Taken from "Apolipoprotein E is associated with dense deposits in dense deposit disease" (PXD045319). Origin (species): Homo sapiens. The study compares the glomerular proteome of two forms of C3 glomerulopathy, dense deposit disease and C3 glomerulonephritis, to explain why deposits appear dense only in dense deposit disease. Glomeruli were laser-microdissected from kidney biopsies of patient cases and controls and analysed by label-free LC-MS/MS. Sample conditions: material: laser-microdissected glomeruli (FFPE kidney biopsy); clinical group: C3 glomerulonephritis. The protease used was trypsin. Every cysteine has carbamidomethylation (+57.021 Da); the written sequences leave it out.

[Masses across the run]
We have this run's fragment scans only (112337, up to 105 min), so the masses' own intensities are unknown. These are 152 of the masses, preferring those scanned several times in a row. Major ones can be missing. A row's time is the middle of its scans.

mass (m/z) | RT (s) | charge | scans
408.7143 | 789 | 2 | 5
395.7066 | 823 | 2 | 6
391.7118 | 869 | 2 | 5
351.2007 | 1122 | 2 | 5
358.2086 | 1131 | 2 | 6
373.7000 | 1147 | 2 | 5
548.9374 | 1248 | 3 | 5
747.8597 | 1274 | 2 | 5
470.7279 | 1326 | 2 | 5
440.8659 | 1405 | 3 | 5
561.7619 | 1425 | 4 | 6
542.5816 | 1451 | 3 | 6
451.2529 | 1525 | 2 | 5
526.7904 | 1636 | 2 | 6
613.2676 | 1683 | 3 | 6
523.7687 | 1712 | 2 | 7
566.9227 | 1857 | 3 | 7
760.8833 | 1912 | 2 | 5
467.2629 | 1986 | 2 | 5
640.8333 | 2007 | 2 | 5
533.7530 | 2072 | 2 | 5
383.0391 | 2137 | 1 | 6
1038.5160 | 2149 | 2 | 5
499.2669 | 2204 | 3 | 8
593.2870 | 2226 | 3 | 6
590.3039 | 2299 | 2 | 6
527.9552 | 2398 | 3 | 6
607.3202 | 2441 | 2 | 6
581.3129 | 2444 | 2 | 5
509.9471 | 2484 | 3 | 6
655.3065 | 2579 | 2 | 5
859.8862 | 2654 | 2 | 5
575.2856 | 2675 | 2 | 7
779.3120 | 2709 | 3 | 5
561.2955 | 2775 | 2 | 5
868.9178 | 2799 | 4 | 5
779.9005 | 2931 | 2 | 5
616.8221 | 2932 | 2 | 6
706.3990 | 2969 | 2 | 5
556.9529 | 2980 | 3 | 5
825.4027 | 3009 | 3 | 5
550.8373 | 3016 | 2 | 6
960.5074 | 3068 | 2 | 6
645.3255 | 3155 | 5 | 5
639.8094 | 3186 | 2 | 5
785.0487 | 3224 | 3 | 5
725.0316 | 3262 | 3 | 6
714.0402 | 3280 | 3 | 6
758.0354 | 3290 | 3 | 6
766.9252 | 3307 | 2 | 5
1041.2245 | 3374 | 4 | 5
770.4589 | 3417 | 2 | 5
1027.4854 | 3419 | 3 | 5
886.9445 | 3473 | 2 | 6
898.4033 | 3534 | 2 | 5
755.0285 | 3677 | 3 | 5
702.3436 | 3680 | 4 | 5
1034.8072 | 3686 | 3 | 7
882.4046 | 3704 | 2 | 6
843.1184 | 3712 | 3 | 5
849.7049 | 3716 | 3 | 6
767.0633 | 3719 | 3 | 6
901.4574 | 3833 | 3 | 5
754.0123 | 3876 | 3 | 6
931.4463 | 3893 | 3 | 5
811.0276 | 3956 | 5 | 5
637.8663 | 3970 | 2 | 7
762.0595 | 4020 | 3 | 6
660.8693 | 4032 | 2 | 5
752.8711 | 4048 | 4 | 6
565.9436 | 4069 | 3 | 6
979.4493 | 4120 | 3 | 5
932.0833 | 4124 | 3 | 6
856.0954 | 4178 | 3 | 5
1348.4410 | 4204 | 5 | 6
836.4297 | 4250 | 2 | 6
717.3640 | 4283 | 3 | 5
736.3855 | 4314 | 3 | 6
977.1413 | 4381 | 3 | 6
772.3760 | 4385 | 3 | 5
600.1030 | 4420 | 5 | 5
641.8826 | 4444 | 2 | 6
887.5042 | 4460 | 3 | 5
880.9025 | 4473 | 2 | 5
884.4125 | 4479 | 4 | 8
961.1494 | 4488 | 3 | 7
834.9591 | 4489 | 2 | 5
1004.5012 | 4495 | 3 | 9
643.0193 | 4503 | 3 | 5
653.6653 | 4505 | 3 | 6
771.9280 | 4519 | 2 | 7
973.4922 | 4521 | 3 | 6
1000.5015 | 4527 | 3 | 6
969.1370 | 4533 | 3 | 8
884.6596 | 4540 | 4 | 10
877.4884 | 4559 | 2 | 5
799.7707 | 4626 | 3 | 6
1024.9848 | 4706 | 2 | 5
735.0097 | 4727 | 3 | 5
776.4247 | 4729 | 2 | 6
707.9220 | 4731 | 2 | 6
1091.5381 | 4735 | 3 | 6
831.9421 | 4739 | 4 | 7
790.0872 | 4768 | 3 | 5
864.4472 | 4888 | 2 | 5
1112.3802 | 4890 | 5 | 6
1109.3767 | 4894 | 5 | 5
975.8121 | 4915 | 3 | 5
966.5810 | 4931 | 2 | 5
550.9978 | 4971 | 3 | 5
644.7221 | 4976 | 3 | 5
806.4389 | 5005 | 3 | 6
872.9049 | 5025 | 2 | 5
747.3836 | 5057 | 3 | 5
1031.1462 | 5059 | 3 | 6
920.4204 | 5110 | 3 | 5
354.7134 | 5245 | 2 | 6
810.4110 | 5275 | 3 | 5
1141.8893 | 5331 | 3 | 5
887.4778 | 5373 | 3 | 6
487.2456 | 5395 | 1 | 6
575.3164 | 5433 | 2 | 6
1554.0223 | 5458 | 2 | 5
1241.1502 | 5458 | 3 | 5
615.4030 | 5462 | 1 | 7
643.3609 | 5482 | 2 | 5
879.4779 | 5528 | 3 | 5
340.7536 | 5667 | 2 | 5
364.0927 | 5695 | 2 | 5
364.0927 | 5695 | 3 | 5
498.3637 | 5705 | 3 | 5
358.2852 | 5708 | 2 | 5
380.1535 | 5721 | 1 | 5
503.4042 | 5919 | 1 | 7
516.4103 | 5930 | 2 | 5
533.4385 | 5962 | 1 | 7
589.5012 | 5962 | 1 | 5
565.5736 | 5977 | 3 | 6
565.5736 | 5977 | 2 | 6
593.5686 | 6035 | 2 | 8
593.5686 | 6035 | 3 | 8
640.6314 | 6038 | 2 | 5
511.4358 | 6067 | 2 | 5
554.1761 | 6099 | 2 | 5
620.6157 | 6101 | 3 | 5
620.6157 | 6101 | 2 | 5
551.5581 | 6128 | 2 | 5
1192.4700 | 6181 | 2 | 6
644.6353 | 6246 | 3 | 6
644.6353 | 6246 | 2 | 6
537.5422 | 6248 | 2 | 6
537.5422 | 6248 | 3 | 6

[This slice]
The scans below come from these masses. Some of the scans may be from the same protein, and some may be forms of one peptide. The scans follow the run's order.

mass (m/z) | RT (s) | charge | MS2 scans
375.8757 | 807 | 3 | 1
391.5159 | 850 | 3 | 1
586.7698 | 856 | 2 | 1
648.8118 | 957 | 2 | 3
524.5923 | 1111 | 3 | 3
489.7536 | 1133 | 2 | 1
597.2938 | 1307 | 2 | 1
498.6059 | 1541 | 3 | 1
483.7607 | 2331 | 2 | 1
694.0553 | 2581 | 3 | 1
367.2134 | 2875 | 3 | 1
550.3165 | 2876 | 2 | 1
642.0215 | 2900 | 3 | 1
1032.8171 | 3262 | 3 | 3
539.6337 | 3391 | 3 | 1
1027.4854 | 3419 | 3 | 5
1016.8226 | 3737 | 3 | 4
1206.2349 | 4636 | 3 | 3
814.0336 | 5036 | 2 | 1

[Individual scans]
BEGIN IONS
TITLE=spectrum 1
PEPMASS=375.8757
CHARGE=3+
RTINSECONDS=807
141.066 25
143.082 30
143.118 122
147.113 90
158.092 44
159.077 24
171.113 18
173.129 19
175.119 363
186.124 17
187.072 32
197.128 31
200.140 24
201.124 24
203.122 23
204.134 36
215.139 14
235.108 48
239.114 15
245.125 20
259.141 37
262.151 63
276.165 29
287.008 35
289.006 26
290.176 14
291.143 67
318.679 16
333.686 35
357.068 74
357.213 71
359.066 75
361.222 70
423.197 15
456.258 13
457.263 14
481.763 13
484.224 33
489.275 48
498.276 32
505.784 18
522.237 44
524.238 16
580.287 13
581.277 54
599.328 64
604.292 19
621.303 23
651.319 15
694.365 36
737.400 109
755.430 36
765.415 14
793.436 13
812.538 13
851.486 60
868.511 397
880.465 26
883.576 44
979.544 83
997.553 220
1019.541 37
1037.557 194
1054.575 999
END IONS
Sequence: AGELRTHVSR (confidence 99%)
Labelled peaks: {"y1-NH3": 158.092, "int. GE-CO": 159.077, "y1": 175.119, "int. GE": 187.072, "int. TH": 239.114, "y2-NH3": 245.125, "y2": 262.151, "y7^3": 290.176, "y3": 361.222, "int. GELR": 456.258, "y4": 498.276, "y5": 599.328, "y6": 755.430, "y7-NH3": 851.486, "y7": 868.511, "y8-H2O": 979.544, "y8": 997.553, "y9-NH3": 1037.557, "y9": 1054.575}

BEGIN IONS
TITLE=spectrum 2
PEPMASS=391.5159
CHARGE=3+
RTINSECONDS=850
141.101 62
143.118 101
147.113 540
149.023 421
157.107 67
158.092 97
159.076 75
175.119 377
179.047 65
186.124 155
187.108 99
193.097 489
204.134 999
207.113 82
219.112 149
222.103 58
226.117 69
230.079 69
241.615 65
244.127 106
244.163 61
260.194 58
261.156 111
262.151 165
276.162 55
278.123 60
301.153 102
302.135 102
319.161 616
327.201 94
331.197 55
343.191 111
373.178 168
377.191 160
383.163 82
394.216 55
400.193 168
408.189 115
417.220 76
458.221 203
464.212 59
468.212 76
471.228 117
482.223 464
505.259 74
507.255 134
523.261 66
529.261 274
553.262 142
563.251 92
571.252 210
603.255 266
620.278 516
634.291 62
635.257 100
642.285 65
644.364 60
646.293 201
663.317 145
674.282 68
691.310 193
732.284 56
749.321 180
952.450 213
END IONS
Sequence: GYRQDAYDGK (confidence 99%)
Labelled peaks: {"y1": 147.113, "y2-H2O": 186.124, "y2-NH3": 187.108, "a2": 193.097, "y2": 204.134, "y4^2": 241.615, "b4-H2O^2": 244.127, "y3-H2O": 301.153, "y3-NH3": 302.135, "y3": 319.161, "b3": 377.191, "int. RQD": 400.193, "y4-H2O": 464.212, "y8-NH3^2": 468.212, "int. RQDA": 471.228, "y4": 482.223, "y5": 553.262, "b5-NH3": 603.255, "b5": 620.278, "a6": 663.317, "b6-NH3": 674.282, "b6": 691.310, "y8": 952.450}

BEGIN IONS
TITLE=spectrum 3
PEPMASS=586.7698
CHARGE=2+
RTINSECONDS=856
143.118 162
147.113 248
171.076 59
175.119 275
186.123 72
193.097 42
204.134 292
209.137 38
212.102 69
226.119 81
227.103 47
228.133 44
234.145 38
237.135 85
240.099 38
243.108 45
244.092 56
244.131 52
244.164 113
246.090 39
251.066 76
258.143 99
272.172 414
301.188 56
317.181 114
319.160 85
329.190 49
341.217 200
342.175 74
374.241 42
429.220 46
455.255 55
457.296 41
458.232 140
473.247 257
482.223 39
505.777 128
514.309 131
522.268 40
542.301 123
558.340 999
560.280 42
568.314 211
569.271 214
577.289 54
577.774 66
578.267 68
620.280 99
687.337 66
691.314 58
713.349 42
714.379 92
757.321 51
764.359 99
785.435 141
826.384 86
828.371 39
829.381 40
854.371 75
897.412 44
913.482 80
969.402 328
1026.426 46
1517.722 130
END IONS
Same neutral mass as scan 2, in a different charge state and at about the same time. Recurring here: that scan's b5, b6, y1, y2, y3 and y4.
Sequence: GYRQDAYDGK (confidence 99%)
Labelled peaks: {"y1": 147.113, "y2-H2O": 186.123, "a2": 193.097, "y2": 204.134, "y3": 319.160, "y4": 482.223, "b5": 620.280, "b6": 691.314, "a7": 826.384, "b7": 854.371, "b8": 969.402, "b9": 1026.426}

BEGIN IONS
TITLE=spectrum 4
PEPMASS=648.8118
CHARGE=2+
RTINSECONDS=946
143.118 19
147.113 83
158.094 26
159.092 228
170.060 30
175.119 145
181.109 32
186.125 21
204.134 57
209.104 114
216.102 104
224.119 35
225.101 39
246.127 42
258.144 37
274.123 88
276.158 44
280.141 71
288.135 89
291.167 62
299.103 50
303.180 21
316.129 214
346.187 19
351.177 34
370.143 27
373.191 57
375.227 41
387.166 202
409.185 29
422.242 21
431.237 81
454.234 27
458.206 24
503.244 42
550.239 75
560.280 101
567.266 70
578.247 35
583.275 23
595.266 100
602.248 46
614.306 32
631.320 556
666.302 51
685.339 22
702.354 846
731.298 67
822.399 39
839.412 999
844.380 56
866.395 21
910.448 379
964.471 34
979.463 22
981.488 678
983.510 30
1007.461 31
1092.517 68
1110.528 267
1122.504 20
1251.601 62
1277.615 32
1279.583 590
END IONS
Sequence: WEAAHAAEQQR (confidence 90%)
Labelled peaks: {"y1-NH3": 158.094, "W immonium": 159.092, "y1": 175.119, "int. AH-CO": 181.109, "int. AH": 209.104, "int. AAH": 280.141, "a2": 288.135, "y2": 303.180, "b2": 316.129, "int. AAHA": 351.177, "b3": 387.166, "int. EAAH": 409.185, "y3": 431.237, "b4": 458.206, "y4": 560.280, "a5": 567.266, "b5": 595.266, "y5": 631.320, "b6": 666.302, "y6-NH3": 685.339, "y6": 702.354, "y7-NH3": 822.399, "y7": 839.412, "b8": 866.395, "y8": 910.448, "y9-NH3": 964.471, "y9": 981.488, "y10-H2O": 1092.517, "y10": 1110.528, "b10": 1122.504}

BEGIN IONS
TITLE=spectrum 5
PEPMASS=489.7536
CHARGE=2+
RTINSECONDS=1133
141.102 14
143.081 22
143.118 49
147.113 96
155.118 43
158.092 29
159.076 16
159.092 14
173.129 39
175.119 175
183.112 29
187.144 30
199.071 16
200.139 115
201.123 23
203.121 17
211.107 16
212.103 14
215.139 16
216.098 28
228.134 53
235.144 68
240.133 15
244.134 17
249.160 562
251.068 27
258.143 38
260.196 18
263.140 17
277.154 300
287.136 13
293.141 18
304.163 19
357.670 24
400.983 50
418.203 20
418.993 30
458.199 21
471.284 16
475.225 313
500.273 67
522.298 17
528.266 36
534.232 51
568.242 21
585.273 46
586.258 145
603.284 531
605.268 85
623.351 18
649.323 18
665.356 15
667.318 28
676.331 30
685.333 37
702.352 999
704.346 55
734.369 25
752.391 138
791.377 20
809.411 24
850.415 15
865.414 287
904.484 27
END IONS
Sequence: LYVQGNER (confidence 99%)
Labelled peaks: {"y1-NH3": 158.092, "y1": 175.119, "int. VQ-CO": 200.139, "int. VQ": 228.134, "int. YV-CO": 235.144, "a2": 249.160, "int. YV": 263.140, "b2": 277.154, "y2-NH3": 287.136, "y5-H2O^2": 293.141, "y2": 304.163, "y3": 418.203, "y4-NH3": 458.199, "y4": 475.225, "y5-H2O": 585.273, "y5-NH3": 586.258, "y5": 603.284, "y6": 702.352, "y7": 865.414}

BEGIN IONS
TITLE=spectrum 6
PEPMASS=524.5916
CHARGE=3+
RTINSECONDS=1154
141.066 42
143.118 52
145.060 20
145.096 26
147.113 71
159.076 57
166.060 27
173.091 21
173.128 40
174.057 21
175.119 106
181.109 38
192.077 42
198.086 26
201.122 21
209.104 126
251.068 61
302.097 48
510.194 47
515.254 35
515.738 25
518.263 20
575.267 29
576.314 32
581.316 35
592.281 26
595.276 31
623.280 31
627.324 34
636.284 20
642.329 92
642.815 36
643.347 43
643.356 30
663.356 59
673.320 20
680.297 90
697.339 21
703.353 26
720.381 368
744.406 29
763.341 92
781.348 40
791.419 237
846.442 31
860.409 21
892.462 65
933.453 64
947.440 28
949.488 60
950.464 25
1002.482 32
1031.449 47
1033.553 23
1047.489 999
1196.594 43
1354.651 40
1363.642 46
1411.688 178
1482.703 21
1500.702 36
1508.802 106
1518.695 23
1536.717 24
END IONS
Sequence: AHGQ(+0.98)DLGTAGSCLRK (confidence 95%)
Labelled peaks: {"y1": 147.113, "a2": 181.109, "b4^2": 198.086, "b2": 209.104, "int. GQ(+0.98)D": 302.097, "b5": 510.194, "b6": 623.280, "y5": 663.356, "y13-H2O^2": 673.320, "b7": 680.297, "y6-NH3": 703.353, "y6": 720.381, "b8-H2O": 763.341, "b8": 781.348, "y7": 791.419, "y8": 892.462, "y9": 949.488, "y13": 1363.642, "y14-H2O": 1482.703, "y14": 1500.702}

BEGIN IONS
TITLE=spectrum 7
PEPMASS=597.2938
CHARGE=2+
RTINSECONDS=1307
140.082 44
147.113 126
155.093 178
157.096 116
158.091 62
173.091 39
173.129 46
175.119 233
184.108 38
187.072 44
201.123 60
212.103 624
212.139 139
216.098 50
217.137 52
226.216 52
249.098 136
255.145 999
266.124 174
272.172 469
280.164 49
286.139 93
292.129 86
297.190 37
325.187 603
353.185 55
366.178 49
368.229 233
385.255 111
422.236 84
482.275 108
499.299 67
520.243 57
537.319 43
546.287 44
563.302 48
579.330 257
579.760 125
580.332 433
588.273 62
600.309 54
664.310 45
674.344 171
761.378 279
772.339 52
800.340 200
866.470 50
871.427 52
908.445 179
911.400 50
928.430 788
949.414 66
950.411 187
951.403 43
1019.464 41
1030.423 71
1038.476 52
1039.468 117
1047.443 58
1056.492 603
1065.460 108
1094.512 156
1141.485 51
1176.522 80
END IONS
Sequence: VGEFSGANK(+27.99)EK (confidence 40%)
Labelled peaks: {"y1": 147.113, "b2": 157.096, "b3": 286.139, "b5": 520.243, "y4": 546.287, "y6": 674.344, "y7": 761.378, "y8": 908.445, "y9-H2O": 1019.464, "y10": 1094.512}

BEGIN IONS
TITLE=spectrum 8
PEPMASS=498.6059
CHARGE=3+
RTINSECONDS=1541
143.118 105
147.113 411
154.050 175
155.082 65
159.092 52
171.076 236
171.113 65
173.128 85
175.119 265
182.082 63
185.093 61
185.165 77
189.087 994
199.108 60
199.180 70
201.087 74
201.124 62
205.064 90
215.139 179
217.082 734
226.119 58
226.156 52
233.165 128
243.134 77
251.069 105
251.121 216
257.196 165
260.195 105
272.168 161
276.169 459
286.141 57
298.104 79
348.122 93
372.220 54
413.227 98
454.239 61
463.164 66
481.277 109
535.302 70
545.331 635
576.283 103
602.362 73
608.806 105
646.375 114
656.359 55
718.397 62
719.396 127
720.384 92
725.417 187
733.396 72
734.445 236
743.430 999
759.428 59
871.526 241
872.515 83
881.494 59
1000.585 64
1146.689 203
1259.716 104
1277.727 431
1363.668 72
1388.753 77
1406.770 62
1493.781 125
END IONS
Sequence: SEMFKKPTPSTLK (confidence 99%)
Labelled peaks: {"y1": 147.113, "int. PT-CO": 171.113, "int. PS": 185.093, "a2": 189.087, "int. PT": 199.108, "int. TL": 215.139, "b2": 217.082, "int. KP": 226.156, "int. KK": 257.196, "y2": 260.195, "int. FK": 276.169, "int. TPS": 286.141, "b3": 348.122, "y7^2": 372.220, "int. MFKK": 535.302, "y5": 545.331, "b11-H2O^2": 608.806, "y6": 646.375, "y7-H2O": 725.417, "y7": 743.430, "y8": 871.526, "y10": 1146.689, "y11-H2O": 1259.716, "y11": 1277.727, "y12-H2O": 1388.753, "y12": 1406.770}

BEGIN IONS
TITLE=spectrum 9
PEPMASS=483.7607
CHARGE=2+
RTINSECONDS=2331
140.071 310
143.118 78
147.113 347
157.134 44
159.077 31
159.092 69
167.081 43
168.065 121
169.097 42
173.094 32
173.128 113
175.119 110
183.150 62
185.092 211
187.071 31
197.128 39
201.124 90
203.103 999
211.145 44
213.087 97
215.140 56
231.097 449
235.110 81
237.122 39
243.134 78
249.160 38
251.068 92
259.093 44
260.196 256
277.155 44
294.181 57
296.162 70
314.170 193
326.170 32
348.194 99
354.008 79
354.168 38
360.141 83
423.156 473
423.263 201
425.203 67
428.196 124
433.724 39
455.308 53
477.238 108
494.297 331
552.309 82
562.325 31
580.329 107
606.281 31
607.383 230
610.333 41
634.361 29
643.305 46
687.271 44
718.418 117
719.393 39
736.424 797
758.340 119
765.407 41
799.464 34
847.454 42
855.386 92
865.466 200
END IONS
Sequence: ETIESLFK (confidence 30%); or ETIESIFK (confidence 30%); or TEIESLFK (confidence 20%)
Labelled peaks for the leading candidate: {"y1": 147.113, "int. SL-CO": 173.128, "int. TI-H2O": 197.128, "int. SL": 201.124, "a2": 203.103, "b2-H2O": 213.087, "int. TI": 215.140, "b2": 231.097, "int. IE": 243.134, "y2-NH3": 277.155, "y2": 294.181, "b3-H2O": 326.170, "int. SLF": 348.194, "y4": 494.297, "y6-H2O": 718.418, "y6-NH3": 719.393, "y6": 736.424}

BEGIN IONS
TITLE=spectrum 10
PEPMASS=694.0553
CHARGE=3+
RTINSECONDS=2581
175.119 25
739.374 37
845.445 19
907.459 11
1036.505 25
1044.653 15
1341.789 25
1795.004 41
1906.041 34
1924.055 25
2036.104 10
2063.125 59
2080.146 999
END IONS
Sequence: REPAVGEPAEVTTTVLVRR (confidence 90%)
Labelled peaks: {"y1": 175.119, "b7": 739.374, "b9": 907.459, "b10": 1036.505, "y9": 1044.653, "y12": 1341.789, "y17": 1795.004, "b18": 1906.041, "y18": 1924.055, "precursor": 2080.146}

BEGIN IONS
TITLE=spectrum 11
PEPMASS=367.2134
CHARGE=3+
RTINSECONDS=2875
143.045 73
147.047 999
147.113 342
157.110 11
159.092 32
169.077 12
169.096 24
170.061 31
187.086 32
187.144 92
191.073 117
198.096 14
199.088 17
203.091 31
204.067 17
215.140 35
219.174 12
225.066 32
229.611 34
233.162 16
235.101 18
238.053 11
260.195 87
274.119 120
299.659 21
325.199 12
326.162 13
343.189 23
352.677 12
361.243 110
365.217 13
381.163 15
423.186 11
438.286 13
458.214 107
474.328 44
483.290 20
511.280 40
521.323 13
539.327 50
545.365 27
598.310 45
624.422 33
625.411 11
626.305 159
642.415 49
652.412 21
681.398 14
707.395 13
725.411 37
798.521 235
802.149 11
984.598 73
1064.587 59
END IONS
Sequence: DWRPAITIK (confidence 99%)
Labelled peaks: {"y1": 147.113, "W immonium": 159.092, "int. PA": 169.096, "int. IT-CO": 187.144, "int. IT": 215.140, "b3^2": 229.611, "y2": 260.195, "a2": 274.119, "int. RPA": 325.199, "int. WR": 343.189, "y3": 361.243, "b3": 458.214, "y4": 474.328, "int. WRPA": 511.280, "y5": 545.365, "a5": 598.310, "b5": 626.305, "y6": 642.415, "y7": 798.521, "y8": 984.598}

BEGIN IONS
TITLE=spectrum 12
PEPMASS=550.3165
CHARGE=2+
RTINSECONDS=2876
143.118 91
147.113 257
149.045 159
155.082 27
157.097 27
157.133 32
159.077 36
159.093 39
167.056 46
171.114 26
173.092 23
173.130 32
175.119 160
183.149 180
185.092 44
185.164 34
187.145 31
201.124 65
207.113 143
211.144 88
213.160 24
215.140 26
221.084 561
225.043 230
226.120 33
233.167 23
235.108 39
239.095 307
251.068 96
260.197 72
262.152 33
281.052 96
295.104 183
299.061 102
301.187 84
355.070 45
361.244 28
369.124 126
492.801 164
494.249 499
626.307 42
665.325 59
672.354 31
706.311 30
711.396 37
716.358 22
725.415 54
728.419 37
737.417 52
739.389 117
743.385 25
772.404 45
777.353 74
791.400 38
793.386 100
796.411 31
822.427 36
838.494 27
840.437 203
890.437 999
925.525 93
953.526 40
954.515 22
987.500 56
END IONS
Same neutral mass as scan 11, at another charge and at about the same time. Recurring here: that scan's b5, y1, y2 and y3.
Sequence: DWRPAITIK (confidence 99%)
Labelled peaks: {"y1": 147.113, "W immonium": 159.093, "y2": 260.197, "y3": 361.244, "y8^2": 492.801, "b5": 626.307, "a6": 711.396, "b6": 739.389, "b7-H2O": 822.427, "b7": 840.437, "a8": 925.525, "b8": 953.526}

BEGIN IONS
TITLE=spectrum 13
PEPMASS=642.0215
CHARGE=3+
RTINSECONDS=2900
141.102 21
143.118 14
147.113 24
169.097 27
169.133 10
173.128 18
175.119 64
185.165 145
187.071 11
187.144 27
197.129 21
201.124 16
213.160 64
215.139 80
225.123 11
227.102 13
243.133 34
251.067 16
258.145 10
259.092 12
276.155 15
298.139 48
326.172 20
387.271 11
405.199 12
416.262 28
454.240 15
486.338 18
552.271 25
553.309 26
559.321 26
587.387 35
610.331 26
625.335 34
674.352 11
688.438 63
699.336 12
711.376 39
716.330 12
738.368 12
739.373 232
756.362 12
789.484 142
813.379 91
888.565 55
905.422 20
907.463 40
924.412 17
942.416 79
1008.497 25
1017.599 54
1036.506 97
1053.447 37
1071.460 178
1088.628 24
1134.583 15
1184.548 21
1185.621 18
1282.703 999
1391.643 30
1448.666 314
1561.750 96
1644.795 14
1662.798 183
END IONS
Against scan 10, this peptide measures about 156.10 Da lighter. Shared peaks include that scan's b7, b9, b10 and y1.
Sequence: REPAVGEPAEVTTTVLVR (confidence 99%)
Labelled peaks: {"y1": 175.119, "int. EPA": 298.139, "y3": 387.271, "b4": 454.240, "y4": 486.338, "b5": 553.309, "y5": 587.387, "b6": 610.331, "y6": 688.438, "a7": 711.376, "b7": 739.373, "y7": 789.484, "b9": 907.463, "y9": 1017.599, "b10": 1036.506, "y10": 1088.628}

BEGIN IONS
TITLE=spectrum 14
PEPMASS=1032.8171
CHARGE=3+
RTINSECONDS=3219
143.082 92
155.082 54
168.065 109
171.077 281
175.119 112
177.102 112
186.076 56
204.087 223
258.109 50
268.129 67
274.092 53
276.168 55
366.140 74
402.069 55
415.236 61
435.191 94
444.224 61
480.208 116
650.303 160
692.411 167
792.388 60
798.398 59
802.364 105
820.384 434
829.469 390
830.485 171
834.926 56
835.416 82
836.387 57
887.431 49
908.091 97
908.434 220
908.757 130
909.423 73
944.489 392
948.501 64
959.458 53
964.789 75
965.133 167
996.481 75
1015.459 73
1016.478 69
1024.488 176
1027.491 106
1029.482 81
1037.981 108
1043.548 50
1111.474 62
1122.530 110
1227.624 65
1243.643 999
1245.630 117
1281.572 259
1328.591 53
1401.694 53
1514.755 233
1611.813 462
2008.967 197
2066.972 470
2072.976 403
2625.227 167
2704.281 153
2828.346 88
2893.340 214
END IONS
Sequence: GFP(+15.99)GPP(+15.99)GPDGLP(+15.99)GSM(+15.99)GPP(+15.99)GTP(+15.99)SVDHGFLVTR (confidence 35%)
Labelled peaks: {"int. P(+15.99)G-CO": 143.082, "int. GP": 155.082, "int. P(+15.99)G": 171.077, "y1": 175.119, "a2": 177.102, "int. P(+15.99)GS": 258.109, "int. P(+15.99)GP": 268.129, "y2": 276.168, "y7^2": 415.236, "int. PP(+15.99)GPD": 480.208, "y6": 692.411, "y7": 829.469, "y16^2": 834.926, "y17^2": 908.434, "y8": 944.489, "y29^3": 964.789, "a11": 996.481, "b11": 1024.488, "y9": 1043.548, "y11": 1243.643, "b14": 1281.572, "y13": 1401.694, "y14": 1514.755, "y15": 1611.813, "y20-CH4SO": 2008.967, "y20": 2072.976, "y26": 2625.227, "y27-H2O": 2704.281, "y29-CH4SO": 2828.346}

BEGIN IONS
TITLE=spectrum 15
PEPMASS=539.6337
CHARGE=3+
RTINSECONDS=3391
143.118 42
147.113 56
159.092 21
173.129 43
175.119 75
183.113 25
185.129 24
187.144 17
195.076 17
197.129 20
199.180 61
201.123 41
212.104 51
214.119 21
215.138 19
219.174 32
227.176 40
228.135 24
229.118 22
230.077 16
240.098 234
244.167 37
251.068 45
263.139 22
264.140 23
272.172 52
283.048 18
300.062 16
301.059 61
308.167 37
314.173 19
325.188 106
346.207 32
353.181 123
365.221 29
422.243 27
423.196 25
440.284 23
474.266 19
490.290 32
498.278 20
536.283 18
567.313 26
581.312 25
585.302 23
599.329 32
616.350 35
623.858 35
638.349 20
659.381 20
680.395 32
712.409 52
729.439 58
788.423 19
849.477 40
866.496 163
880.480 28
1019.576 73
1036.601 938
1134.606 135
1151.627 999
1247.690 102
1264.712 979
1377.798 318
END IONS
Sequence: (-17.03)-QQILDGLHLTSRPR (confidence 99%)
Labelled peaks: {"y1": 175.119, "int. LT-CO": 187.144, "int. LT-H2O": 197.129, "int. IL-CO": 199.180, "int. LD-CO": 201.123, "a2": 212.104, "int. LT": 215.138, "int. IL": 227.176, "int. LD": 229.118, "b2": 240.098, "y2": 272.172, "a3": 325.188, "b3": 353.181, "y6^2": 365.221, "y11^3": 422.243, "int. DGLH": 423.196, "y8^2": 490.290, "y4-NH3": 498.278, "y10-H2O^2": 567.313, "y5-NH3": 599.329, "y5": 616.350, "y11-H2O^2": 623.858, "y12-H2O^2": 680.395, "y6-NH3": 712.409, "y6": 729.439, "y7-NH3": 849.477, "y7": 866.496, "y9-NH3": 1019.576, "y9": 1036.601, "y10-NH3": 1134.606, "y10": 1151.627, "y11-NH3": 1247.690, "y11": 1264.712, "y12": 1377.798}

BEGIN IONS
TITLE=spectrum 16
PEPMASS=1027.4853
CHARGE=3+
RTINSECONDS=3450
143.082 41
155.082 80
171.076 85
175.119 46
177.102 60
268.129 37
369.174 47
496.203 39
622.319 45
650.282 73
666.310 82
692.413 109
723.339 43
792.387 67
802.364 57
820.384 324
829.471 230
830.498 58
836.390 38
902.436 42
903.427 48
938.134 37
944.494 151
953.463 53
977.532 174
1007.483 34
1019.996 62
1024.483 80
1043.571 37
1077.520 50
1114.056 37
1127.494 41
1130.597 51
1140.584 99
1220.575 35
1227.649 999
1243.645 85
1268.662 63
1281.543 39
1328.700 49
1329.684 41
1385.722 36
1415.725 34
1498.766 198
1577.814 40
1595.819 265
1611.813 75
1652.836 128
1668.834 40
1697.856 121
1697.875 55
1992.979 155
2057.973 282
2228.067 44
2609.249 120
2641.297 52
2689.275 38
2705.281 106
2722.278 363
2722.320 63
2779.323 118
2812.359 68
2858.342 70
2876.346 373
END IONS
Sequence: GFP(+15.99)GPP(+15.99)GPDGLP(+15.99)GSM(+15.99)GPP(+15.99)GTPSVDHGFLVTR (confidence 60%); or GFPGP(+15.99)P(+15.99)GPDGLP(+15.99)GSM(+15.99)GPP(+15.99)GTPSVDHGFLVTR (confidence 5%)
Too few site-determining ions to place the modification firmly.
Labelled peaks for the leading candidate: {"int. P(+15.99)G-CO": 143.082, "int. GP": 155.082, "int. P(+15.99)G": 171.076, "y1": 175.119, "a2": 177.102, "int. P(+15.99)GP": 268.129, "y6": 692.413, "y7": 829.471, "y8": 944.494, "y20-H2O^2": 1019.996, "b11": 1024.483, "y9": 1043.571, "y22^2": 1114.056, "y10": 1130.597, "y11": 1227.649, "y12": 1328.700, "y13": 1385.722, "y14": 1498.766, "y15-H2O": 1577.814, "y15": 1595.819, "y16": 1652.836, "y20-CH4SO": 1992.979, "y26": 2609.249, "y27-NH3": 2689.275, "y29-CH4SO": 2812.359, "y29-H2O": 2858.342, "y29": 2876.346}

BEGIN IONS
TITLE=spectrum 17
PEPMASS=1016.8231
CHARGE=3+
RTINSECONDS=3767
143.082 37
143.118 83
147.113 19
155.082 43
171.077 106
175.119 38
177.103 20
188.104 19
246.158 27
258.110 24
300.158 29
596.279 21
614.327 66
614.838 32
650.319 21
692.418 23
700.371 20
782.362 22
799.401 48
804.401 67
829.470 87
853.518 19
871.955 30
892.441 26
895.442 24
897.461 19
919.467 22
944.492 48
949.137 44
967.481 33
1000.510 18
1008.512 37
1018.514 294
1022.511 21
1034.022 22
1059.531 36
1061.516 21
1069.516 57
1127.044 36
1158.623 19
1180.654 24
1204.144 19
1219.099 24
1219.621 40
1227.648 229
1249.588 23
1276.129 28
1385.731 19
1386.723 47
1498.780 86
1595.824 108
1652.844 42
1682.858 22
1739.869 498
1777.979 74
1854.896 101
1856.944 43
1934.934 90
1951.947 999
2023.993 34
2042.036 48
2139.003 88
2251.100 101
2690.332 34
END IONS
Sequence: GFPGPP(+15.99)GPDGLP(+15.99)GSMGPP(+15.99)GTPSVDHGFLVTR (confidence 10%); or GFP(+15.99)GPP(+15.99)GPDGLPGSMGPP(+15.99)GTPSVDHGFLVTR (confidence 10%); or GFP(+15.99)GPPGPDGLP(+15.99)GSMGPP(+15.99)GTPSVDHGFLVTR (confidence 10%)
Too few site-determining ions to place the modification firmly.
Labelled peaks for the leading candidate: {"y1": 175.119, "a2": 177.103, "y11^2": 614.327, "y6": 692.418, "y7": 829.470, "y17^2": 892.441, "y8": 944.492, "y11": 1227.648, "y13": 1385.731, "y14": 1498.780, "y15": 1595.824, "y16": 1652.844, "y20-NH3": 2023.993, "y27": 2690.332}

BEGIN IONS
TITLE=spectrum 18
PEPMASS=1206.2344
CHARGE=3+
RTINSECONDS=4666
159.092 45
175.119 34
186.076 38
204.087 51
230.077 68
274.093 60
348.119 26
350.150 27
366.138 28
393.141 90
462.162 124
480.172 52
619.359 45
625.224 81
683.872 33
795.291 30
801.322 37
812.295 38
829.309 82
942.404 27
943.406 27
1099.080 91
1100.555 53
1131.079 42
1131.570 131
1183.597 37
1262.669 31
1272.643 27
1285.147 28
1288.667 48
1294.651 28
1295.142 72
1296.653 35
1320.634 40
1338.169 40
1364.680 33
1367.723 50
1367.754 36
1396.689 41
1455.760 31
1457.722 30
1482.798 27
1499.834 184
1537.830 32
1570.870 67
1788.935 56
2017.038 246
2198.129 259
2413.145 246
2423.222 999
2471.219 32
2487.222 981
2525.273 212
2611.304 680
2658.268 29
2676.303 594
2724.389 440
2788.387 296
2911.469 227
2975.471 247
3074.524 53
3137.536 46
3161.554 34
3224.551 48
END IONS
Sequence: NDYSYWLSTPEPM(+15.99)PMSMAPITGENIRPFISR (confidence 75%); or NDYSYWLSTPEPMPM(+15.99)SMAPITGENIRPFISR (confidence 10%)
Too few site-determining ions to place the modification firmly.
Labelled peaks for the leading candidate: {"W immonium": 159.092, "y1": 175.119, "b2": 230.077, "b3": 393.141, "b4-H2O": 462.162, "b4": 480.172, "y5": 619.359, "b5-H2O": 625.224, "a6": 801.322, "b6-NH3": 812.295, "b6": 829.309, "b7": 942.404, "b7+i": 943.406, "y20^2": 1131.079, "y23^2": 1294.651, "y23^2+i": 1295.142, "y24^2": 1338.169, "y13-NH3": 1482.798, "y13": 1499.834, "y14": 1570.870, "y16": 1788.935, "y18": 2017.038, "y22-CH4SO": 2423.222, "y22": 2487.222, "y24-CH4SO": 2611.304, "y24-NH3": 2658.268, "y25-CH4SO": 2724.389, "y25": 2788.387, "y27": 3137.536, "y28": 3224.551}

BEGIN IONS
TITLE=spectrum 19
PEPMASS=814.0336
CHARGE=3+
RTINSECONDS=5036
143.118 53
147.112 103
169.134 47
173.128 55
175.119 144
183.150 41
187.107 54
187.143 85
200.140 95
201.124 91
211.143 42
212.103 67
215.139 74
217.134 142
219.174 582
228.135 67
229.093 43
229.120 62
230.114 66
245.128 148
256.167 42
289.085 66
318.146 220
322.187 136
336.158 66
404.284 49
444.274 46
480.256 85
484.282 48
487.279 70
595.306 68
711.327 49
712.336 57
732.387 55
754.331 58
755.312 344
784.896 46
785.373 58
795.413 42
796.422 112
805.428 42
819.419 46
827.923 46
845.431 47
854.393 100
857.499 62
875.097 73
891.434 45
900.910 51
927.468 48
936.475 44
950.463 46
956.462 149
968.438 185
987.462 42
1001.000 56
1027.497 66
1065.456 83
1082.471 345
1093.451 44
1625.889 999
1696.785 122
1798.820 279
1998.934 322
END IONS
Sequence: FSTMPFLFCNINNVCN(+0.98)FASR (confidence 85%)
Labelled peaks: {"y1": 175.119, "y2-NH3": 245.128, "b3-H2O": 318.146, "b3": 336.158, "y4": 480.256, "b6": 711.327, "y6": 755.312, "y7": 854.393, "y8": 968.438, "y16^2": 987.462, "y9-NH3": 1065.456, "y9": 1082.471}

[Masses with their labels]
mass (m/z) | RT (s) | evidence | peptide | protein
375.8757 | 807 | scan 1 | AGELRTHVSR | COL4A1
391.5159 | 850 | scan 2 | GYRQDAYDGK | HLA-A
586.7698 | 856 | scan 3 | GYRQDAYDGK | HLA-A
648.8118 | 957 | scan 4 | WEAAHAAEQQR | a variant or close relative of HLA-A
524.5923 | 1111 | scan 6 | AHGQ(+0.98)DLGTAGSCLRK | COL4A1
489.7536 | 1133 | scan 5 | LYVQGNER | COL4A1
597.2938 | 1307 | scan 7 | VGEFSGANK(+27.99)EK (only a guess) | TXN, if the peptide is right
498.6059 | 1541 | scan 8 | SEMFKKPTPSTLK | COL4A1
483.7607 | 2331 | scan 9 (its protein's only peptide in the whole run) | ETIESLFK (only a guess) | BLTP3B (or a close relative), if the peptide is right (rests on one peptide)
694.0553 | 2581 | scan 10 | REPAVGEPAEVTTTVLVRR | ICAM1
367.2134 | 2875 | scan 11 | DWRPAITIK | UBE2I
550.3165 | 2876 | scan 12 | DWRPAITIK | UBE2I
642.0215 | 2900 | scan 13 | REPAVGEPAEVTTTVLVR | ICAM1
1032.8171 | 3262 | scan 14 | GFP(+15.99)GPP(+15.99)GPDGLP(+15.99)GSM(+15.99)GPP(+15.99)GTP(+15.99)SVDHGFLVTR (only a guess) | COL4A1, if the peptide is right
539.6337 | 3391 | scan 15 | (-17.03)-QQILDGLHLTSRPR | INHBE
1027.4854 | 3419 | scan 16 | GFP(+15.99)GPP(+15.99)GPDGLP(+15.99)GSM(+15.99)GPP(+15.99)GTPSVDHGFLVTR (uncertain) | COL4A1, if the peptide is right
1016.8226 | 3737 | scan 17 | GFPGPP(+15.99)GPDGLP(+15.99)GSMGPP(+15.99)GTPSVDHGFLVTR (only a guess) | COL4A1, if the peptide is right
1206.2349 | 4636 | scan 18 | NDYSYWLSTPEPM(+15.99)PMSMAPITGENIRPFISR (site uncertain) | COL4A1
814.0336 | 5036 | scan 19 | FSTMPFLFCNINNVCN(+0.98)FASR | COL4A1

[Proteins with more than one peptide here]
- Scans 1, 5, 6, 8, 18 and 19: 6 peptides of Collagen alpha-1(IV) chain (COL4A1, P02462). These scans cover residues 1474-1547 and 1639-1661 of its 1669 residues. Scans 14, 16 and 17 may belong here too.
- Scans 2, 3 and 4: 2 peptides of HLA class I histocompatibility antigen, A alpha chain (HLA-A, P04439) or of its close relatives.
- Scans 10 and 13: 2 peptides of Intercellular adhesion molecule 1 (ICAM1, P05362). These scans cover residues 159-177 of its 532 residues.